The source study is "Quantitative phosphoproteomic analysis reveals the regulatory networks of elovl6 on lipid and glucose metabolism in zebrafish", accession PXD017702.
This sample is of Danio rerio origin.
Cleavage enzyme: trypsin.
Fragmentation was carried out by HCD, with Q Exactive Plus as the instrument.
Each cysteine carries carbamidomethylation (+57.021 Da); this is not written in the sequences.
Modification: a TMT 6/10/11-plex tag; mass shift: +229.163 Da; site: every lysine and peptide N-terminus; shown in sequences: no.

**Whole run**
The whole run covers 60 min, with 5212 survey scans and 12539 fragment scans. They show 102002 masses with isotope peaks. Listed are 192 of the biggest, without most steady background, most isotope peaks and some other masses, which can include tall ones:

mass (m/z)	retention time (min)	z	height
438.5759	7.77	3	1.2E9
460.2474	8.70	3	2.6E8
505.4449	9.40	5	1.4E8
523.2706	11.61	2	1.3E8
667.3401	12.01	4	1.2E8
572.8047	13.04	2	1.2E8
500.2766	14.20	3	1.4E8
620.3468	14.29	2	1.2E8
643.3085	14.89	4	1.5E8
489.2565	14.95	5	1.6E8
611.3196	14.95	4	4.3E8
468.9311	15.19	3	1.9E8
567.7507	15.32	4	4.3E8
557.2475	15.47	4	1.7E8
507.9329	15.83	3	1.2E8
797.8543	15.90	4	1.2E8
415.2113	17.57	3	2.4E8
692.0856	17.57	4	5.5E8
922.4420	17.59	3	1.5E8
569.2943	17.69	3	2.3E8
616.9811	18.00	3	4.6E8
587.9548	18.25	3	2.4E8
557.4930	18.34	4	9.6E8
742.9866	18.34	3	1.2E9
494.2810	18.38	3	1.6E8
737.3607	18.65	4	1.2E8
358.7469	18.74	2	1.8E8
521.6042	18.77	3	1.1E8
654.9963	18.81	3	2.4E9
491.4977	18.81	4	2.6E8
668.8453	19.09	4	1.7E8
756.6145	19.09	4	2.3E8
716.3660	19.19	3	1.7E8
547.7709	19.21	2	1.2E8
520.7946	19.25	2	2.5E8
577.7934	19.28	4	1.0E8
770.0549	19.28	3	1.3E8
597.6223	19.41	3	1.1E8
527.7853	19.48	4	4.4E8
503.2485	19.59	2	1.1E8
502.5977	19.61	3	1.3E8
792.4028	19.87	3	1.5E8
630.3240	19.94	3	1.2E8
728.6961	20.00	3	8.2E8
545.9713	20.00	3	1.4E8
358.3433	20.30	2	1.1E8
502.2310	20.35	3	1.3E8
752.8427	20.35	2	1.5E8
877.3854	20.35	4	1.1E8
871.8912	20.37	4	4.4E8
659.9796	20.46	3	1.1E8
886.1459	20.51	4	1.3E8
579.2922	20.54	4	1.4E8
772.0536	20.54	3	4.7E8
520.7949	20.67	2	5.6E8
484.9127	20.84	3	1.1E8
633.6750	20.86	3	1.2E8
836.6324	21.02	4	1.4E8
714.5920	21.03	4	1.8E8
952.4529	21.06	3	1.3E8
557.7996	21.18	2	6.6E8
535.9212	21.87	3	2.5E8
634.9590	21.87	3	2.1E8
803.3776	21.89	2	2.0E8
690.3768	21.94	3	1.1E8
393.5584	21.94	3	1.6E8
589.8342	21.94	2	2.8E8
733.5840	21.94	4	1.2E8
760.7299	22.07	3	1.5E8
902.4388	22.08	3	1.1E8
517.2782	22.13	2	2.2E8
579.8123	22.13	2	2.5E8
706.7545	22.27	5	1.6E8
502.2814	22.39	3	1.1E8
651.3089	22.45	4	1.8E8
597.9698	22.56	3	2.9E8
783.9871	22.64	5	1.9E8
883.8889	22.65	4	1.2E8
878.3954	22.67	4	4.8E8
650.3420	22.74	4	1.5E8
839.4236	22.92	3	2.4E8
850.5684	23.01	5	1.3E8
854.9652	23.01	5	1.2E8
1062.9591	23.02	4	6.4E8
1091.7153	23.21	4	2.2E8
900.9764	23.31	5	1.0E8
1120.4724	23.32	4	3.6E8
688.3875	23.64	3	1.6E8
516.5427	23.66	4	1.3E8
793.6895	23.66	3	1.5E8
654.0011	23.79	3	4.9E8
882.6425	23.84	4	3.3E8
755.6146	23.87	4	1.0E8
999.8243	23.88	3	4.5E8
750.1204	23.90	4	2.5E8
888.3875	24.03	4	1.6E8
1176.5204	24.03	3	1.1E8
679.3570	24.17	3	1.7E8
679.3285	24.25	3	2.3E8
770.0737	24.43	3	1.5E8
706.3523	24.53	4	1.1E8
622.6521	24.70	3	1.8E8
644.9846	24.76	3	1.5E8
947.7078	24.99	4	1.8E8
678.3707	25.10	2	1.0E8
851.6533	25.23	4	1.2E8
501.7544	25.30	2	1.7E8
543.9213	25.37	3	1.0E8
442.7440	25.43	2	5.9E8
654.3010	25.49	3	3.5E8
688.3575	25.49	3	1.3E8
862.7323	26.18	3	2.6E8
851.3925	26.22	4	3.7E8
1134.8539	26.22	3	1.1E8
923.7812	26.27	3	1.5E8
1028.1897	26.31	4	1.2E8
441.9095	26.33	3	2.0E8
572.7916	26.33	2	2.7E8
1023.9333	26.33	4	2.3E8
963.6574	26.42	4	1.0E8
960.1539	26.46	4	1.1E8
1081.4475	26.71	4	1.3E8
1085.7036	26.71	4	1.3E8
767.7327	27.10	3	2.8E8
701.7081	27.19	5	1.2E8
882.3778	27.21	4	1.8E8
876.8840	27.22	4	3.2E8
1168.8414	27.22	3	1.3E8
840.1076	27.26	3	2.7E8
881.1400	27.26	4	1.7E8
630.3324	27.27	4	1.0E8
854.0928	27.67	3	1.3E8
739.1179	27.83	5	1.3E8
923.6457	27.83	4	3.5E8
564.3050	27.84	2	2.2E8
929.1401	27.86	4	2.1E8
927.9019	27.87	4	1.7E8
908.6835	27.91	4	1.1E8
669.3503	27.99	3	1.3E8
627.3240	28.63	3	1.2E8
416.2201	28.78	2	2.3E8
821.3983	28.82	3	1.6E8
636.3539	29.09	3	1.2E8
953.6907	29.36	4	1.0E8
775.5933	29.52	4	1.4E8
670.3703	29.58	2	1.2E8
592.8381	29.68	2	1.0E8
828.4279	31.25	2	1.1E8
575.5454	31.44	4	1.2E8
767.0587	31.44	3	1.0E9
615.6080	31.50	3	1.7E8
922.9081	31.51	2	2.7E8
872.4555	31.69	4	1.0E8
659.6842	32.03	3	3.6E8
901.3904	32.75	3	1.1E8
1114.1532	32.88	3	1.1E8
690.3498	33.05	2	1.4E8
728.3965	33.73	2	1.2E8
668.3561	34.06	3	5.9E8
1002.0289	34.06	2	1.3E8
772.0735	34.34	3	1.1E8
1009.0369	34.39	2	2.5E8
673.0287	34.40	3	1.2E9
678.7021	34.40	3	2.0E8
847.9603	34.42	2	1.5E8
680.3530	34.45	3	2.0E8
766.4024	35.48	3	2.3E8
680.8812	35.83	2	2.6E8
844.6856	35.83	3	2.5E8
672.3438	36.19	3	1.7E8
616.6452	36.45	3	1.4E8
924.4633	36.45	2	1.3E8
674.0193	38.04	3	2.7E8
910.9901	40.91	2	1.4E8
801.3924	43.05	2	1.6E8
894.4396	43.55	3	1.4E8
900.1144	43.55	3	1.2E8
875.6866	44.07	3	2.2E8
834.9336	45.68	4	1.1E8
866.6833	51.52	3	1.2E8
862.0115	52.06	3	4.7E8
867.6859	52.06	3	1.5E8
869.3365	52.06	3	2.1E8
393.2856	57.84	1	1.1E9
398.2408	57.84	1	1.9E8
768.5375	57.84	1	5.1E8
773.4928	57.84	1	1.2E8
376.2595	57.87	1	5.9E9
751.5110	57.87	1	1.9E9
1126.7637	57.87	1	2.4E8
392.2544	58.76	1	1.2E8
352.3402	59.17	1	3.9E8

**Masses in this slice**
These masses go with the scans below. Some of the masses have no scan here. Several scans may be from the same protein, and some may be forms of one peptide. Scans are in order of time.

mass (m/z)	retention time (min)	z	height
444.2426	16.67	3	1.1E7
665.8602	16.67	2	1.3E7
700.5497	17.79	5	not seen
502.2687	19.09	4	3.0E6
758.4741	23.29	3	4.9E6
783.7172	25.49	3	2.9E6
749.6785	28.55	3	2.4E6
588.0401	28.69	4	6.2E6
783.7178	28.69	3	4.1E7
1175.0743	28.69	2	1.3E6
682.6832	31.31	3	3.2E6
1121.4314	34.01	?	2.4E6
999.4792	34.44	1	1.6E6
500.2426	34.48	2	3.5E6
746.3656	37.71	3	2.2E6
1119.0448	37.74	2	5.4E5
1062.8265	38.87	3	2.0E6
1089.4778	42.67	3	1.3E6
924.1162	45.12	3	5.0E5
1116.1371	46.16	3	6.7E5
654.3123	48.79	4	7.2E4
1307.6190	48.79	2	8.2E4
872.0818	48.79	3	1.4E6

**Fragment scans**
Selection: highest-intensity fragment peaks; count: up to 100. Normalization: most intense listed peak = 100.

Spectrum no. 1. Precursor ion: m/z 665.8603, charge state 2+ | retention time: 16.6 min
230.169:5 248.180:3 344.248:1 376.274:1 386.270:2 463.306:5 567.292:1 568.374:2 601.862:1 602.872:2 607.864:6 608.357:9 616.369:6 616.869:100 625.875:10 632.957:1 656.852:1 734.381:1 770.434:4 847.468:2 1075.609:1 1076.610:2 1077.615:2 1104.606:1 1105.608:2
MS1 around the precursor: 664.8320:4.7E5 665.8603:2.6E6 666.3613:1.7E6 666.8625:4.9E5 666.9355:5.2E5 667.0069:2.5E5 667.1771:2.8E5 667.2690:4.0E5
Best match: RLSS[Phospho]DSK
Est. probability: 0.55
Also possible: RLS[Phospho]SDSK 0.45
The fragments leave the site open.
Fragment matches for the leading candidate: 230.169 whole tag; 376.274 y1; 386.270 b1; 463.306 y2; 568.374 b3-18; 616.869 p-98^2; 656.852 p-18^2; 734.381 y5-98; 770.434 b5-98; 847.468 y6-98

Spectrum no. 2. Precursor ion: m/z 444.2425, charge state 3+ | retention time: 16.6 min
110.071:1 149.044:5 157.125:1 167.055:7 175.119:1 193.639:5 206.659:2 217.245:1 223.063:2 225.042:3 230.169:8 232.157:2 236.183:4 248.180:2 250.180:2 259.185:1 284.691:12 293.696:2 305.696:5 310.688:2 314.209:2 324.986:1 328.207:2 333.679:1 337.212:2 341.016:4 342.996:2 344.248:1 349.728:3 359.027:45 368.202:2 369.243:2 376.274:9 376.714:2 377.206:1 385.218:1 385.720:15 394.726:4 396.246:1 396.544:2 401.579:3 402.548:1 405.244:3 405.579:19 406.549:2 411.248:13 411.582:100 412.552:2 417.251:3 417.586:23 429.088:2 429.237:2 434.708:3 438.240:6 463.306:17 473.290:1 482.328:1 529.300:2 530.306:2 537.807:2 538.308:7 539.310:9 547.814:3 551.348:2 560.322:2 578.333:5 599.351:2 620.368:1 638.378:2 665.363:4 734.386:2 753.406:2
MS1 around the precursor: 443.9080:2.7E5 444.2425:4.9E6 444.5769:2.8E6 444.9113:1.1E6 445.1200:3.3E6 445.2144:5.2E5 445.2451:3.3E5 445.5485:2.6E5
Best match: RLS[Phospho]SDSK
Est. probability: 0.95
Also possible: none close
Fragment matches: 193.639 b1^2; 230.169 whole tag; 232.157 y2^2; 250.180 b2^2; 284.691 b3-98^2; 328.207 b4-98^2; 333.679 b3^2; 376.274 y1; 385.720 b5-98^2; 411.582 p-98^3; 429.237 b6-98^2; 434.708 b5^2; 438.240 p-18^3; 463.306 y2; 482.328 b2-17; 560.322 y3-18; 578.333 y3; 665.363 y4; 734.386 y5-98

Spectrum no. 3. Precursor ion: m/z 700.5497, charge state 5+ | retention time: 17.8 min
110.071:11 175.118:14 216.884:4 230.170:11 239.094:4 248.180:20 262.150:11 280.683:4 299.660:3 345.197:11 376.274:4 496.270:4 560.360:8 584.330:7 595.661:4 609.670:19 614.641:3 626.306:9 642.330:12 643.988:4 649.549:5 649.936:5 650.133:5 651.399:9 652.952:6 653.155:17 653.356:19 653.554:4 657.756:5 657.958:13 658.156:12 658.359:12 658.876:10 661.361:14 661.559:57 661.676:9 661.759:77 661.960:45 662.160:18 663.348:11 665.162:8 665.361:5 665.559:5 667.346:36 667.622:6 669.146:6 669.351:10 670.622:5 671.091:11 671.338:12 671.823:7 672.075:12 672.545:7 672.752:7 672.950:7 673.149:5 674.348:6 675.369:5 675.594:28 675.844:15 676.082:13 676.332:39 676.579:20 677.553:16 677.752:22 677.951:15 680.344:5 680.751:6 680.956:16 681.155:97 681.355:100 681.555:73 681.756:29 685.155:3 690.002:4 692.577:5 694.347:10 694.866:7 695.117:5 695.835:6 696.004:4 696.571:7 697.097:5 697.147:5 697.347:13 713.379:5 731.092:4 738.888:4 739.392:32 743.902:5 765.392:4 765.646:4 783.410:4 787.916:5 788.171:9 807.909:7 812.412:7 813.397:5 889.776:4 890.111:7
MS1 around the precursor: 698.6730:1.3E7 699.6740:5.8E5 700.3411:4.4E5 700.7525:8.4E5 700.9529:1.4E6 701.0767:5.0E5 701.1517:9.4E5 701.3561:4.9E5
Best match: no confident match

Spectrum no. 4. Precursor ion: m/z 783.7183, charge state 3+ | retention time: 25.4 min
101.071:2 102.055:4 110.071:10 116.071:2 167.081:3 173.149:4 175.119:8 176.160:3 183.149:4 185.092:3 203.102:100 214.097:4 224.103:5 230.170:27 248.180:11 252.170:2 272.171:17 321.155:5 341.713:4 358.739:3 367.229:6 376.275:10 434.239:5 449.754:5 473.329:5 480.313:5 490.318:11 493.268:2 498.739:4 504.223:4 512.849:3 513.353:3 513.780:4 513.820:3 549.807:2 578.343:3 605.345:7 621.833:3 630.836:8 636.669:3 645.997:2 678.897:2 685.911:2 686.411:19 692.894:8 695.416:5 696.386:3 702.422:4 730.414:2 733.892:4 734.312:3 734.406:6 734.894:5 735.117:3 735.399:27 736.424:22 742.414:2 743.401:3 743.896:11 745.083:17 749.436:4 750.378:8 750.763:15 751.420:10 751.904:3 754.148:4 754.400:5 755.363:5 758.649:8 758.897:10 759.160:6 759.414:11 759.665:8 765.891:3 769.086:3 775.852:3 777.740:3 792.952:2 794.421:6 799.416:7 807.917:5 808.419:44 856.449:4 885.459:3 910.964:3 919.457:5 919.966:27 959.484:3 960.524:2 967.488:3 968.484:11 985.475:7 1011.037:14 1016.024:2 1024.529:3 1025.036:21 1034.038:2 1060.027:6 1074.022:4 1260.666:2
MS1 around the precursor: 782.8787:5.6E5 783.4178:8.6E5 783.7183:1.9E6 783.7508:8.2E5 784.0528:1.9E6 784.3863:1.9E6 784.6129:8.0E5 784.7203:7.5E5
Best match: HLSESSDSGKEPGS[Phospho]PLPS
Est. probability: 0.99
Also possible: none close
Fragment matches: 102.055 E immonium; 110.071 H immonium; 185.092 y2-18; 203.102 y2; 230.170 whole tag; 367.229 b1; 480.313 b2; 696.386 b4; 734.312 y7; 734.894 b10-18^2; 743.896 b10^2; 799.416 b11-18^2; 808.419 b11^2; 885.459 b13^2; 919.966 b14-98^2; 968.484 b15-98^2; 985.475 b7; 1025.036 b16-98^2; 1074.022 b16^2

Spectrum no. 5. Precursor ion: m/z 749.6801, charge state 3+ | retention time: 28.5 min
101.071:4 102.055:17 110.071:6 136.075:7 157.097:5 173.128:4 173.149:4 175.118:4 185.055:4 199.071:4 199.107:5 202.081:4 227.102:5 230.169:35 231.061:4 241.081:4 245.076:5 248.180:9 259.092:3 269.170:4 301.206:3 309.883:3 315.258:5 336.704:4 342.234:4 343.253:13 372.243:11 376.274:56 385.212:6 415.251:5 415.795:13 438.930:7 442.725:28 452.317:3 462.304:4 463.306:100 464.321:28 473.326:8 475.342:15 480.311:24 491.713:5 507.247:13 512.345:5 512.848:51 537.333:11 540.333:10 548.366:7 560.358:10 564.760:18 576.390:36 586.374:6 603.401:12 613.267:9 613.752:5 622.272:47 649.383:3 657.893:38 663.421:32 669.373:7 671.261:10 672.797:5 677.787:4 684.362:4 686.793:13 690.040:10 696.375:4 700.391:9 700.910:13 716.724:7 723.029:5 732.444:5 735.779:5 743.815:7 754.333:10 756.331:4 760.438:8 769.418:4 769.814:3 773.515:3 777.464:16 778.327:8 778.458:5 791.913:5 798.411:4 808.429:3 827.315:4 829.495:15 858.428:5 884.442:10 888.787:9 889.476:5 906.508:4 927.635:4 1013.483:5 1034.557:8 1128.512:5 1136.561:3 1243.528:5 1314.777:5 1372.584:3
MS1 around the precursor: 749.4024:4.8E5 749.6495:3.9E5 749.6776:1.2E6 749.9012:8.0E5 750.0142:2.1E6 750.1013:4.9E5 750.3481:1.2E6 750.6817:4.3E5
Best match: IHGYS[Phospho]DEDDENSLSK
Est. probability: 0.99
Also possible: none close
Fragment matches: 102.055 E immonium; 110.071 H immonium; 136.075 Y immonium; 202.081 int. NS; 230.169 whole tag; 231.061 int. DD; 245.076 int. DE; 269.170 b3^2; 315.258 a1; 343.253 b1; 376.274 y1; 385.212 b5-98^2; 442.725 b6-98^2; 452.317 a2; 462.304 b2-18; 463.306 y2; 480.311 b2; 491.713 b6^2; 507.247 b7-98^2; 537.333 b3; 564.760 b8-98^2; 576.390 y3; 613.752 b8^2; 622.272 b9-98^2; 663.421 y4; 671.261 b9^2; 686.793 b10-98^2; 700.391 b4; 735.779 b10^2; 743.815 b11-98^2; 760.438 y5-17; 769.418 b5-98; 777.464 y5; 827.315 b12-18^2; 884.442 b6-98; 889.476 y6-17; 906.508 y6; 1013.483 b7-98; 1128.512 b8-98; 1136.561 y8; 1243.528 b9-98; 1372.584 b10-98

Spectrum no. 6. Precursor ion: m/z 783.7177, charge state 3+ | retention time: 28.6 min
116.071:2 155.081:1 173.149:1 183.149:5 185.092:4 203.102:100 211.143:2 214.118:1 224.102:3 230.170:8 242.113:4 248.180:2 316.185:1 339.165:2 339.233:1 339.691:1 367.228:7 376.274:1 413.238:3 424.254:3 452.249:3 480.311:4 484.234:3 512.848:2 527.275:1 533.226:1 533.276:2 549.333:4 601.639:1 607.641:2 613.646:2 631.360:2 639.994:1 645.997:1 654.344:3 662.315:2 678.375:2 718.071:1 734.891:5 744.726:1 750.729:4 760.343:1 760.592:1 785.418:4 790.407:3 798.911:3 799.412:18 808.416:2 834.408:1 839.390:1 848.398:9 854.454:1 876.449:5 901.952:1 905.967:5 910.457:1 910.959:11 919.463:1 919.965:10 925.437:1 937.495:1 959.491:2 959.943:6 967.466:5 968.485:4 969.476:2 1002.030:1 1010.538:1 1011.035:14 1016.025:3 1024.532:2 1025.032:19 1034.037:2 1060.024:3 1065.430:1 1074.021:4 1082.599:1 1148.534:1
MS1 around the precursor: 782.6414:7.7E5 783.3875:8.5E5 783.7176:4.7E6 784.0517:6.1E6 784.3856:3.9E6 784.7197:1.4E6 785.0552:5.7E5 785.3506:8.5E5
Same precursor as scan 4, but 3 min later. A modification may sit on another residue here, which would move the fragments between the two sites. Recurring here: that scan's b1, b2, b16^2 and y2.
Best match: HLS[Phospho]ESSDSGKEPGSPLPS
Est. probability: 0.90
Also possible: none close
Fragment matches: 155.081 int. PG; 183.149 int. PL-28; 185.092 y2-18; 203.102 y2; 211.143 int. PL; 224.102 int. PGS-18; 230.170 whole tag; 242.113 int. PGS; 316.185 y3; 339.165 int. PGSP; 339.233 a1; 339.691 b4-98^2; 367.228 b1; 413.238 y4; 452.249 int. PGSPL; 480.311 b2; 484.234 b7-98^2; 533.226 b7^2; 549.333 b3-98; 631.360 int. SGKE; 654.344 y7; 678.375 b4-98; 734.891 b10-98^2; 799.412 b11-98^2; 839.390 b11-18^2; 848.398 b11^2; 876.449 b13-98^2; 919.965 b14-98^2; 925.437 b13^2; 959.943 b14-18^2; 967.466 b7-98; 968.485 b15-98^2; 1025.032 b16-98^2; 1074.021 b16^2

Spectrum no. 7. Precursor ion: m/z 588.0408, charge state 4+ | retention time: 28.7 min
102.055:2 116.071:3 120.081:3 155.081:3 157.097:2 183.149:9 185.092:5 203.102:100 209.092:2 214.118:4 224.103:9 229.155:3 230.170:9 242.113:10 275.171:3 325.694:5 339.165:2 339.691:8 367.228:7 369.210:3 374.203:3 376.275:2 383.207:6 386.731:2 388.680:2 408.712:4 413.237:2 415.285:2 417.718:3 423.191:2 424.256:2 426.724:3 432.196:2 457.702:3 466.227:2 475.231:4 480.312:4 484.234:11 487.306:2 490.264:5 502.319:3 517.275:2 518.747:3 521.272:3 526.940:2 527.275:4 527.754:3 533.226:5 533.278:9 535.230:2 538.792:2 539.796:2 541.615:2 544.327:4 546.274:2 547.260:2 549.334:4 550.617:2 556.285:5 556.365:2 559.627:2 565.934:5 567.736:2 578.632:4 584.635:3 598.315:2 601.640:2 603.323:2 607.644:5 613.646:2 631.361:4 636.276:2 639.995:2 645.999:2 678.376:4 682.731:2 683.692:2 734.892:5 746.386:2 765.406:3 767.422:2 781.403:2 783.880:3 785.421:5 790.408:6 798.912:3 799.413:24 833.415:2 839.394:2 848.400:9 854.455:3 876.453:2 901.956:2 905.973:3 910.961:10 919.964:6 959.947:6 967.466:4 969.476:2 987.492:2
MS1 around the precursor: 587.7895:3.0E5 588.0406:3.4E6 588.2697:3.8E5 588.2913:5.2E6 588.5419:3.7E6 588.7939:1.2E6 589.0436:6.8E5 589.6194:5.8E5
Same neutral mass as scan 4, in a different charge state, but 3 min later. A modification may sit on another residue here, which would move the fragments between the two sites. The peaks in common include that scan's b1, b2 and y2.
Best match: HLS[Phospho]ESSDSGKEPGSPLPS
Est. probability: 0.99
Also possible: none close
Fragment matches: 102.055 E immonium; 155.081 int. PG; 185.092 y2-18; 203.102 y2; 224.103 int. PGS-18; 230.170 whole tag; 242.113 int. PGS; 275.171 b3-98^2; 339.165 int. PGSP; 339.691 b4-98^2; 367.228 b1; 383.207 b5-98^2; 388.680 b4^2; 413.237 y4; 415.285 int. GK; 423.191 b5-18^2; 426.724 b6-98^2; 432.196 b5^2; 480.312 b2; 484.234 b7-98^2; 487.306 int. KE; 502.319 int. SGK; 527.754 b8-98^2; 533.226 b7^2; 544.327 int. GKE; 549.334 b3-98; 565.934 b11^3; 567.736 b8-18^2; 631.361 int. SGKE; 678.376 b4-98; 734.892 b10-98^2; 765.406 b5-98; 783.880 b10^2; 799.413 b11-98^2; 839.394 b11-18^2; 848.400 b11^2; 876.453 b13-98^2; 919.964 b14-98^2; 959.947 b14-18^2; 967.466 b7-98

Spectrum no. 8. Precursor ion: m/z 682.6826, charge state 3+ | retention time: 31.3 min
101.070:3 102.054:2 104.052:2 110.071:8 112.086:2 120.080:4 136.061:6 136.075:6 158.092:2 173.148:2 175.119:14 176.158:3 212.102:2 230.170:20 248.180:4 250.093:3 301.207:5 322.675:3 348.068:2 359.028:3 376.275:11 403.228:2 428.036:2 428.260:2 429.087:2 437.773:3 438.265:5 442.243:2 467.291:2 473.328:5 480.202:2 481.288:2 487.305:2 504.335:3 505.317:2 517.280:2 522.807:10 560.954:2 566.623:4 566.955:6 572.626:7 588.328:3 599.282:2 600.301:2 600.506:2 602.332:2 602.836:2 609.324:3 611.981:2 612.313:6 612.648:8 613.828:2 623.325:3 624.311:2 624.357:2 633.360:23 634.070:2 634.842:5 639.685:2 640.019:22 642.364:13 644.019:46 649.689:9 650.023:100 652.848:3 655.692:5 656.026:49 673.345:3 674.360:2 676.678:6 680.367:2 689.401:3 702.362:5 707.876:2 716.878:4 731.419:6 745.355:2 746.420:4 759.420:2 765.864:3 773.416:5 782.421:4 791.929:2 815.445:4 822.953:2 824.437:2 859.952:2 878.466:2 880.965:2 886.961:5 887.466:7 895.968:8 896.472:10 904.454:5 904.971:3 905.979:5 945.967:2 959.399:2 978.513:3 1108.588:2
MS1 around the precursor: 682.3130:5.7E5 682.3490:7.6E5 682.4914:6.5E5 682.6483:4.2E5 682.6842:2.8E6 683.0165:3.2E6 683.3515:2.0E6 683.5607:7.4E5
Best match: ASEKST[Phospho]MEQLVER
Est. probability: 0.85
Also possible: ASEKS[Phospho]TMEQLVER 0.10
The fragments leave the site open.
Fragment matches for the leading candidate: 101.070 Q immonium; 102.054 E immonium; 104.052 M immonium; 112.086 R-17 immonium; 158.092 y1-17; 175.119 y1; 230.170 whole tag; 301.207 b1; 403.228 y3; 437.773 b4^2; 481.288 b5^2; 517.280 b3; 522.807 b6-98^2; 588.328 b7-98^2; 650.023 p-98^3; 652.848 b8-98^2; 676.678 p-18^3; 716.878 b9-98^2; 765.864 b9^2; 773.416 y6; 822.953 b11-98^2; 824.437 y12-98^2; 887.466 b12-98^2; 904.454 y7

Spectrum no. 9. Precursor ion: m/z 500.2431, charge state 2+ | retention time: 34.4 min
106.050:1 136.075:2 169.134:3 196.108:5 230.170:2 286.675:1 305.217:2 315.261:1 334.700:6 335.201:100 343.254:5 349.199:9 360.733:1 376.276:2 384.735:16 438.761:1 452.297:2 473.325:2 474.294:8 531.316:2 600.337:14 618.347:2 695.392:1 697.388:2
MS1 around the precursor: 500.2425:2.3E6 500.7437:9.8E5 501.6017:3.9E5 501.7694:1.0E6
Best match: LMGS[Phospho]PVS
Est. probability: 0.95
Also possible: none close
Fragment matches: 106.050 y1; 230.170 whole tag; 315.261 a1; 343.254 b1; 474.294 b2; 531.316 b3; 600.337 b4-98; 697.388 b5-98

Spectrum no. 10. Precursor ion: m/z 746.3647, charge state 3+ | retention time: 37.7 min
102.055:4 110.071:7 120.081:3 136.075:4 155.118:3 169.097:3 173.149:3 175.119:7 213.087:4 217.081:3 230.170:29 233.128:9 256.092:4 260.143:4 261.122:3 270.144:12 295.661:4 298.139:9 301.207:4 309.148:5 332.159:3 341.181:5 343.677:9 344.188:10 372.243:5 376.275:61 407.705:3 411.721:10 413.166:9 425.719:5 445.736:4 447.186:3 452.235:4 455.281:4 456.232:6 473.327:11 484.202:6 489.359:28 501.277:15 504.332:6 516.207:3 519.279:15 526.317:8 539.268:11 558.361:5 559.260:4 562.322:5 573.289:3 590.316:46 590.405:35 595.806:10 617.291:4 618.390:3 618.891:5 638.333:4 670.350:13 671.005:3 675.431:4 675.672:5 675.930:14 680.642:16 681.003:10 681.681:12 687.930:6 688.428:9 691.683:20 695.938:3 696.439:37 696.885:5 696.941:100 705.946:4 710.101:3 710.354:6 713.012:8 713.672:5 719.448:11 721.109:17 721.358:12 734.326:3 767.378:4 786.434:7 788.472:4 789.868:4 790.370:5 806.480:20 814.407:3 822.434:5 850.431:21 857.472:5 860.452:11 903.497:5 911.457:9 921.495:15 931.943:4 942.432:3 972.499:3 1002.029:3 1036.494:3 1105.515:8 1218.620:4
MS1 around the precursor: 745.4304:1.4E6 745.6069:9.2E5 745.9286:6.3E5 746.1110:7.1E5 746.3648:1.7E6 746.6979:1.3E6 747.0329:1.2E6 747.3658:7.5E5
Best match: AAM[Oxidation]APYADS[Phospho]LDSETLK
Est. probability: 0.99
Also possible: none close
Fragment matches: 102.055 E immonium; 136.075 Y immonium; 230.170 whole tag; 301.207 b1; 332.159 int. APY; 372.243 b2; 376.275 y1; 447.186 int. PYAD; 455.281 b3-64; 489.359 y2; 519.279 b3; 526.317 b4-64; 562.322 a4; 590.316 b4; 590.405 y3; 719.448 y4; 786.434 b6-64; 788.472 y5-18; 806.480 y5; 822.434 a6; 850.431 b6; 857.472 b7-64; 903.497 y6-18; 972.499 b8-64; 1036.494 b8; 1105.515 b9-98

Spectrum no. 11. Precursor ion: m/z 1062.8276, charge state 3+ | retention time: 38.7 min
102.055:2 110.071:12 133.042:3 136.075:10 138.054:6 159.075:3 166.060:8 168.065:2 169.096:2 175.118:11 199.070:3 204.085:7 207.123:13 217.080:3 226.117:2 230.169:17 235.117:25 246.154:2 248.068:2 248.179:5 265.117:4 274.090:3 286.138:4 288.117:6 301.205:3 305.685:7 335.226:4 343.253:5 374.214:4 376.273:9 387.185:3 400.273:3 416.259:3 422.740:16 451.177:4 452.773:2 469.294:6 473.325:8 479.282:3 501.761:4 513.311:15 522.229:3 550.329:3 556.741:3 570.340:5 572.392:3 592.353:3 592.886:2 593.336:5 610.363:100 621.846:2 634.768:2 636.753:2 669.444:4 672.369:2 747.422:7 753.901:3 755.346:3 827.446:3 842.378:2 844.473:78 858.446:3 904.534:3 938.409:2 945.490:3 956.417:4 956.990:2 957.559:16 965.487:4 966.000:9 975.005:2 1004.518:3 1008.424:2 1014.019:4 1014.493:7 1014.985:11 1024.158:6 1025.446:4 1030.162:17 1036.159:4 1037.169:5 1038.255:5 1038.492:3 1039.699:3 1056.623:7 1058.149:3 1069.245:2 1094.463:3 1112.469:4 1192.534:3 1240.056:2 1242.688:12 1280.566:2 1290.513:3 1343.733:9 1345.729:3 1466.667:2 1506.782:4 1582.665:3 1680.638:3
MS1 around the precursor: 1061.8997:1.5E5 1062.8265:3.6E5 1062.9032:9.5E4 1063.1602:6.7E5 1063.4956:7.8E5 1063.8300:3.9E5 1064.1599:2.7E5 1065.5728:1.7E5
Best match: IGS[Phospho]TSSNSSCSSSEYTGEVIPHPPGLAR
Est. probability: 0.90
Also possible: IGST[Phospho]SSNSSCSSSEYTGEVIPHPPGLAR 0.05
The fragments leave the site open.
Fragment matches for the leading candidate: 102.055 E immonium; 110.071 H immonium; 133.042 C(cam) immonium; 136.075 Y immonium; 159.075 int. TG; 175.118 y1; 199.070 int. SE-18; 207.123 int. PH-28; 217.080 int. SE; 230.169 whole tag; 235.117 int. PH; 246.154 y2; 248.068 int. SC; 265.117 int. YT; 286.138 int. GEV; 288.117 int. TGE; 305.685 y6^2; 343.253 b1; 374.214 y7^2; 387.185 int. TGEV; 400.273 b2; 416.259 y4; 422.740 y8^2; 451.177 int. EYTG; 469.294 b3-98; 479.282 y9^2; 513.311 y5; 570.340 b4-98; 593.336 y11^2; 610.363 y6; 621.846 y12^2; 672.369 y13^2; 747.422 y7; 753.901 y14^2; 755.346 b5; 827.446 y8-17; 842.378 b6; 844.473 y8; 858.446 b7-98; 938.409 b7-18; 956.417 b7; 957.559 y9; 1025.446 b8-18; 1030.162 p-98^3; 1056.623 y10; 1112.469 b9-18; 1192.534 b10-98; 1240.056 b22-98^2; 1242.688 y12; 1290.513 b10; 1343.733 y13; 1582.665 b14-98; 1680.638 b14

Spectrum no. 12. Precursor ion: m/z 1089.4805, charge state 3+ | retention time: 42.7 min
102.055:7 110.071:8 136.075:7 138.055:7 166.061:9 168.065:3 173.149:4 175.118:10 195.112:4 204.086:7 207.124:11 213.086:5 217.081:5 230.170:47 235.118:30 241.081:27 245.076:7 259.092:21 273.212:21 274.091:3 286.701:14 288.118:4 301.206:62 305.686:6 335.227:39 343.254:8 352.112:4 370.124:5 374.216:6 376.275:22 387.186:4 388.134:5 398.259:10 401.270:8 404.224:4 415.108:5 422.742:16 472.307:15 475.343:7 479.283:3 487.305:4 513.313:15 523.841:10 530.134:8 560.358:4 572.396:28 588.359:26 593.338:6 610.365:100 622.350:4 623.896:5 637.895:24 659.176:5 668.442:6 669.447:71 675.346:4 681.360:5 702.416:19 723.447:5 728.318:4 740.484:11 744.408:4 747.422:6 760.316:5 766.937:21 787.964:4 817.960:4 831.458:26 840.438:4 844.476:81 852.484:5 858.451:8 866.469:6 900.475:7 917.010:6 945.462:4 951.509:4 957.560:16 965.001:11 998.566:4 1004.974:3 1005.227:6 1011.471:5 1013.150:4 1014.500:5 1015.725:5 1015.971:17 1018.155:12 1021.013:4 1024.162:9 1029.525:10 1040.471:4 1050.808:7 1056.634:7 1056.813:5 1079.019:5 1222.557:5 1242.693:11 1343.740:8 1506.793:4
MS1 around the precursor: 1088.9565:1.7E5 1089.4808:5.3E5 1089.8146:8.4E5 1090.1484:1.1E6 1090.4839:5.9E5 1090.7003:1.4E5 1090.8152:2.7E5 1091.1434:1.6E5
Best match: IGSTS[Phospho]SNS[Phospho]SCSSSEYTGEVIPHPPGLAR
Est. probability: 0.10
Also possible: IGSTS[Phospho]SNSS[Phospho]CSSSEYTGEVIPHPPGLAR 0.10; IGSTS[Phospho]SNSSCSS[Phospho]SEYTGEVIPHPPGLAR 0.10; IGSTSS[Phospho]NSS[Phospho]CSSSEYTGEVIPHPPGLAR 0.10
The fragments leave the site open.
Fragment matches for the leading candidate: 102.055 E immonium; 110.071 H immonium; 136.075 Y immonium; 175.118 y1; 230.170 whole tag; 288.118 int. TGE; 305.686 y6^2; 343.254 b1; 374.216 y7^2; 387.186 int. TGEV; 422.742 y8^2; 479.283 y9^2; 487.305 b3; 513.313 y5; 560.358 a4; 588.359 b4; 593.338 y11^2; 610.365 y6; 744.408 b6-98; 747.422 y7; 844.476 y8; 858.451 b7-98; 957.560 y9; 1056.634 y10; 1056.813 p-98^3; 1242.693 y12; 1343.740 y13; 1506.793 y14

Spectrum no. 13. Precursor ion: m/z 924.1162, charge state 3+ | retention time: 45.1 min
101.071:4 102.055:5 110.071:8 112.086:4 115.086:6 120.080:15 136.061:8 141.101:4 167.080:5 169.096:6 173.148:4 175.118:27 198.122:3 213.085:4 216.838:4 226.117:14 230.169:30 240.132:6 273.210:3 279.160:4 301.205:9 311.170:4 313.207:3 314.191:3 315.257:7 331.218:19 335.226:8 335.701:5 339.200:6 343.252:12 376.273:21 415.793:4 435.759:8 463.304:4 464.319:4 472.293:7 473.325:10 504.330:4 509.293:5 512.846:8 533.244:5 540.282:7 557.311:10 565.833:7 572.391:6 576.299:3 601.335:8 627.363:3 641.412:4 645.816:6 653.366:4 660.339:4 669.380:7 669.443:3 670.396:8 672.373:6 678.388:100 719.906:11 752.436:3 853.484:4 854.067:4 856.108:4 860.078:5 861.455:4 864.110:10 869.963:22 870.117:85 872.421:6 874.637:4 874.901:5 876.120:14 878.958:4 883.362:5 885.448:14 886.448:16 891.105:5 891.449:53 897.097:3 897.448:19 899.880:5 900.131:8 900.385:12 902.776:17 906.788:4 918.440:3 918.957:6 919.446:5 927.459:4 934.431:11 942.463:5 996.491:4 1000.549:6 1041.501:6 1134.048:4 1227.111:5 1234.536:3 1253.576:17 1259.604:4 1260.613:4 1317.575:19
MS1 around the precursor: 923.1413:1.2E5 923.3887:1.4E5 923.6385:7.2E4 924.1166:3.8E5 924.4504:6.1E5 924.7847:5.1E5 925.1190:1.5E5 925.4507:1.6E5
Best match: IEEAM[Oxidation]DGNET[Phospho]PQLFTVLPERR
Est. probability: 0.99
Also possible: none close
Fragment matches: 101.071 Q immonium; 102.055 E immonium; 112.086 R-17 immonium; 120.080 F immonium; 175.118 y1; 198.122 int. PQ-28; 226.117 int. PQ; 230.169 whole tag; 279.160 y4^2; 313.207 y2-18; 314.191 y2-17; 315.257 a1; 331.218 y2; 335.701 y5^2; 339.200 int. PQL; 343.252 b1; 435.759 y7^2; 472.293 b2; 509.293 y8^2; 540.282 y4-17; 557.311 y4; 565.833 y9^2; 601.335 b3; 653.366 y5-17; 669.380 y11-18^2; 670.396 y5; 672.373 b4; 678.388 y11^2; 719.906 y12-98^2; 752.436 y6-17; 853.484 y7-17; 869.963 y15-98^2; 891.449 p-98^3; 902.776 p-64^3; 918.440 p-17^3; 927.459 b7-64; 934.431 b6; 1000.549 y8-17; 1041.501 b8-64; 1234.536 b9; 1317.575 b10-98

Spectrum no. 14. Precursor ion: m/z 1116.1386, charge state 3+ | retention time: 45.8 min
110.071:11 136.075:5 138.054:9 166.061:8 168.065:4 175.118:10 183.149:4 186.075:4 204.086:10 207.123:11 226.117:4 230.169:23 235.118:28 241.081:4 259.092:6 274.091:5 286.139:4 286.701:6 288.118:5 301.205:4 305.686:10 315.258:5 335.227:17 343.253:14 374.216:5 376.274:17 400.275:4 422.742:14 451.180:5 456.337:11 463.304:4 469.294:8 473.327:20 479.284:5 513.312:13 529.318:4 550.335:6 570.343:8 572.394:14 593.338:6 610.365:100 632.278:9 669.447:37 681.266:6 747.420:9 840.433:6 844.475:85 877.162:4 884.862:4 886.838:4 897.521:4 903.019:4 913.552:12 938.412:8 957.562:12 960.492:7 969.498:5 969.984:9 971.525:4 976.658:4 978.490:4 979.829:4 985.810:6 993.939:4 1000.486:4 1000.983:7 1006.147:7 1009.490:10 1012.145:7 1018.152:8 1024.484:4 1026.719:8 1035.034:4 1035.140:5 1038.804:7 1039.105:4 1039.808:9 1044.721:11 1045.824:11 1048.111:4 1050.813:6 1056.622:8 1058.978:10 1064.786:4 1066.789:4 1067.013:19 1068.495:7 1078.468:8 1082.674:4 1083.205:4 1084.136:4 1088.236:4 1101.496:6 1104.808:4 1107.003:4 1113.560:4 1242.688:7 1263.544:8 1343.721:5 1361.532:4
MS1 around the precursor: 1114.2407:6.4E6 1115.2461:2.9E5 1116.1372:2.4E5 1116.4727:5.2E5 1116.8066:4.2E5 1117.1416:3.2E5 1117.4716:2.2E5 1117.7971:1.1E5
Best match: IGS[Phospho]TS[Phospho]SNSSCSSS[Phospho]EYTGEVIPHPPGLAR
Est. probability: 0.15
Also possible: IGS[Phospho]TS[Phospho]SNSSCSS[Phospho]SEYTGEVIPHPPGLAR 0.15; IGS[Phospho]TS[Phospho]SNSSCS[Phospho]SSEYTGEVIPHPPGLAR 0.15; IGS[Phospho]TS[Phospho]SNSS[Phospho]CSSSEYTGEVIPHPPGLAR 0.15
The fragments leave the site open.
Fragment matches for the leading candidate: 110.071 H immonium; 136.075 Y immonium; 175.118 y1; 230.169 whole tag; 286.139 int. GEV; 288.118 int. TGE; 305.686 y6^2; 315.258 a1; 343.253 b1; 374.216 y7^2; 400.275 b2; 422.742 y8^2; 451.180 int. EYTG; 469.294 b3-98; 479.284 y9^2; 513.312 y5; 570.343 b4-98; 593.338 y11^2; 610.365 y6; 747.420 y7; 844.475 y8; 938.412 b7-98; 957.562 y9; 1056.622 y10; 1242.688 y12

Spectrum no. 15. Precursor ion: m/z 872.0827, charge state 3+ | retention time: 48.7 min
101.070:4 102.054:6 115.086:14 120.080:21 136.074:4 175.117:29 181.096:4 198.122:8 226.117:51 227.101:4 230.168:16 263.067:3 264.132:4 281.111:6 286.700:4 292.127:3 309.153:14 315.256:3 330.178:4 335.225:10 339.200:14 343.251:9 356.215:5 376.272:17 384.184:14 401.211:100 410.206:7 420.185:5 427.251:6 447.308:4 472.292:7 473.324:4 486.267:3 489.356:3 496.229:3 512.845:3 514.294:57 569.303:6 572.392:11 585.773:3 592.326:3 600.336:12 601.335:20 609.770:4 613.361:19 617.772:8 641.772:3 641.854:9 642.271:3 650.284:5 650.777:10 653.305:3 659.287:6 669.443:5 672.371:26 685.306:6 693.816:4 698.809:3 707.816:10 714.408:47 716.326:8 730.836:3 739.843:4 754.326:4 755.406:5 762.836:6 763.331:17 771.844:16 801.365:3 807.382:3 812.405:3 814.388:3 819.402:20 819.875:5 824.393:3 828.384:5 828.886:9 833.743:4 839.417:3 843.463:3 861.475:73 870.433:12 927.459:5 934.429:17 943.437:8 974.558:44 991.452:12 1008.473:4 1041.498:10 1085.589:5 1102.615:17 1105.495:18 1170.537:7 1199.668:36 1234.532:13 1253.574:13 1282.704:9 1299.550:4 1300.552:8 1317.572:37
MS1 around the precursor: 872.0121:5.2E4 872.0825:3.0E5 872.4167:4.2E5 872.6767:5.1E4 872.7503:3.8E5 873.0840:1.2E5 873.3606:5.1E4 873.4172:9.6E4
Compared with scan 13, this peptide measures about 156.10 Da lighter. Recurring here: that scan's b1, b2, b3, b4, b6, b9 and y1. Shifted by that mass, divided by the ion's charge: scan 13's y4 to 401.211 (y3 here), y5 to 514.294 (y4 here), y11^2 to 600.336 (y10^2 here).
Best match: IEEAM[Oxidation]DGNET[Phospho]PQLFTVLPER
Est. probability: 0.99
Also possible: none close
Fragment matches: 101.070 Q immonium; 102.054 E immonium; 120.080 F immonium; 175.117 y1; 198.122 int. PQ-28; 226.117 int. PQ; 227.101 int. PE; 230.168 whole tag; 263.067 int. M[Oxidation]D; 315.256 a1; 339.200 int. PQL; 343.251 b1; 384.184 y3-17; 401.211 y3; 472.292 b2; 486.267 int. PQLF; 514.294 y4; 600.336 y10^2; 601.335 b3; 613.361 y5; 641.854 y11-98^2; 672.371 b4; 714.408 y6; 755.406 b5-64; 819.402 b5; 839.417 p-98^3; 843.463 y7-18; 861.475 y7; 870.433 b6-64; 927.459 b7-64; 934.429 b6; 974.558 y8; 991.452 b7; 1041.498 b8-64; 1085.589 y9-17; 1102.615 y9; 1105.495 b8; 1170.537 b9-64; 1199.668 y10; 1234.532 b9; 1282.704 y11-98; 1317.572 b10-98

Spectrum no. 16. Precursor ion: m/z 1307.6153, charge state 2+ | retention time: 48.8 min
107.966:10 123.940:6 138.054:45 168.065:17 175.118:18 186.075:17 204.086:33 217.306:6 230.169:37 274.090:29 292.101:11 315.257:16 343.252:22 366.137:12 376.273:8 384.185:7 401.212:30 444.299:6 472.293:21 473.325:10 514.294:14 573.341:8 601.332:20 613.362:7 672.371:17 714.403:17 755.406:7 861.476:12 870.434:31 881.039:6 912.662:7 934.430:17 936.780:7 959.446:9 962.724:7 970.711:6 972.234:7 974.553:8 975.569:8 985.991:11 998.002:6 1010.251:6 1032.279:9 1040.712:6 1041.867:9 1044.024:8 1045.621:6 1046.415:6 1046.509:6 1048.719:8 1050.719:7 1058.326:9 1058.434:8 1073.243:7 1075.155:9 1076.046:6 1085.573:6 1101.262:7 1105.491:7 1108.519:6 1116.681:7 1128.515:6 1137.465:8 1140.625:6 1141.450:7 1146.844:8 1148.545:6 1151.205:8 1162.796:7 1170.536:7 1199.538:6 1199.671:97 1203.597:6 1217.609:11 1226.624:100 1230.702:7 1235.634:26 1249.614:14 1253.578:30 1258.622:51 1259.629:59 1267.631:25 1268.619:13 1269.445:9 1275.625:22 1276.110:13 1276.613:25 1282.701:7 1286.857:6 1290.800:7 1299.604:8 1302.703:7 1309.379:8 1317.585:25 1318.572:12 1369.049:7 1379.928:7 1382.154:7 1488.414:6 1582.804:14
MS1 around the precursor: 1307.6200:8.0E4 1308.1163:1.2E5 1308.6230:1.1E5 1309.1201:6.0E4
The same neutral mass as scan 15, at another charge and at about the same time. Shared peaks include that scan's y1, y3, y4, y5, y6, y7, y8 and y10.
Best match: IEEAM[Oxidation]DGNET[Phospho]PQLFTVLPER
Est. probability: 0.99
Also possible: none close
Fragment matches: 175.118 y1; 230.169 whole tag; 315.257 a1; 343.252 b1; 384.185 y3-17; 401.212 y3; 444.299 a2; 472.293 b2; 514.294 y4; 573.341 a3; 601.332 b3; 613.362 y5; 672.371 b4; 714.403 y6; 755.406 b5-64; 861.476 y7; 870.434 b6-64; 934.430 b6; 974.553 y8; 1105.491 b8; 1170.536 b9-64; 1199.671 y10; 1258.622 p-98^2; 1282.701 y11-98; 1317.585 b10-98; 1582.804 y14-98

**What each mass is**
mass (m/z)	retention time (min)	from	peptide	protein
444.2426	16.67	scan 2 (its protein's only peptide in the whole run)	RLS[Phospho]SDSK	safb (rests on one peptide)
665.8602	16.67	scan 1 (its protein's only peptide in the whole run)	RLSS[Phospho]DSK (site uncertain)	safb (rests on one peptide)
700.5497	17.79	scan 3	unlabelled	-
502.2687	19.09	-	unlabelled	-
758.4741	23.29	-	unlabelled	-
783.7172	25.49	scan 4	HLSESSDSGKEPGS[Phospho]PLPS	ppdpfa
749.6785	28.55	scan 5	IHGYS[Phospho]DEDDENSLSK	sf3b2
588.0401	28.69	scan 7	HLS[Phospho]ESSDSGKEPGSPLPS	ppdpfa
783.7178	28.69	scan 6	HLS[Phospho]ESSDSGKEPGSPLPS	ppdpfa
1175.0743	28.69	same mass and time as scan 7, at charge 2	HLS[Phospho]ESSDSGKEPGSPLPS	ppdpfa
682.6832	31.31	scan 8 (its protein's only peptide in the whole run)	ASEKST[Phospho]MEQLVER (site uncertain)	sbf2 (rests on one peptide)
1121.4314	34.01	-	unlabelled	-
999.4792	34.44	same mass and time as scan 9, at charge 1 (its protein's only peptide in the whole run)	LMGS[Phospho]PVS	rsrc1 (rests on one peptide)
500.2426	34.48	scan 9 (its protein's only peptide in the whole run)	LMGS[Phospho]PVS	rsrc1 (rests on one peptide)
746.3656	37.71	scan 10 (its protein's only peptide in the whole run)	AAM[Oxidation]APYADS[Phospho]LDSETLK	apoa4b.2 (rests on one peptide)
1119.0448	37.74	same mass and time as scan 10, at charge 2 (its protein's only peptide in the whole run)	AAM[Oxidation]APYADS[Phospho]LDSETLK	apoa4b.2 (rests on one peptide)
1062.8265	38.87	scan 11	IGS[Phospho]TSSNSSCSSSEYTGEVIPHPPGLAR (site uncertain)	ppdpfa
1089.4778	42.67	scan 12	IGSTS[Phospho]SNS[Phospho]SCSSSEYTGEVIPHPPGLAR (only a guess)	ppdpfa, if the peptide is right
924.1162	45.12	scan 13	IEEAM[Oxidation]DGNET[Phospho]PQLFTVLPERR	sf3b2
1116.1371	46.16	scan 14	IGS[Phospho]TS[Phospho]SNSSCSSS[Phospho]EYTGEVIPHPPGLAR (only a guess)	ppdpfa, if the peptide is right
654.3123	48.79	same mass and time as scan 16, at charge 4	IEEAM[Oxidation]DGNET[Phospho]PQLFTVLPER	sf3b2
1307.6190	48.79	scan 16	IEEAM[Oxidation]DGNET[Phospho]PQLFTVLPER	sf3b2
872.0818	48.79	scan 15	IEEAM[Oxidation]DGNET[Phospho]PQLFTVLPER	sf3b2

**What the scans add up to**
- Scans 4, 6, 7 and 11: 2 peptides of Pancreatic progenitor cell differentiation and proliferation factor A (ppdpfa, Q6PFP3). These scans cover residues 21-48 and 100-117 of its 117 residues. Scans 12 and 14 may belong here too.
- Scans 5, 13, 15 and 16: 3 peptides of Splicing factor 3B subunit 2 (sf3b2, A7YT51). These scans cover residues 244-258 and 698-718 of its 825 residues.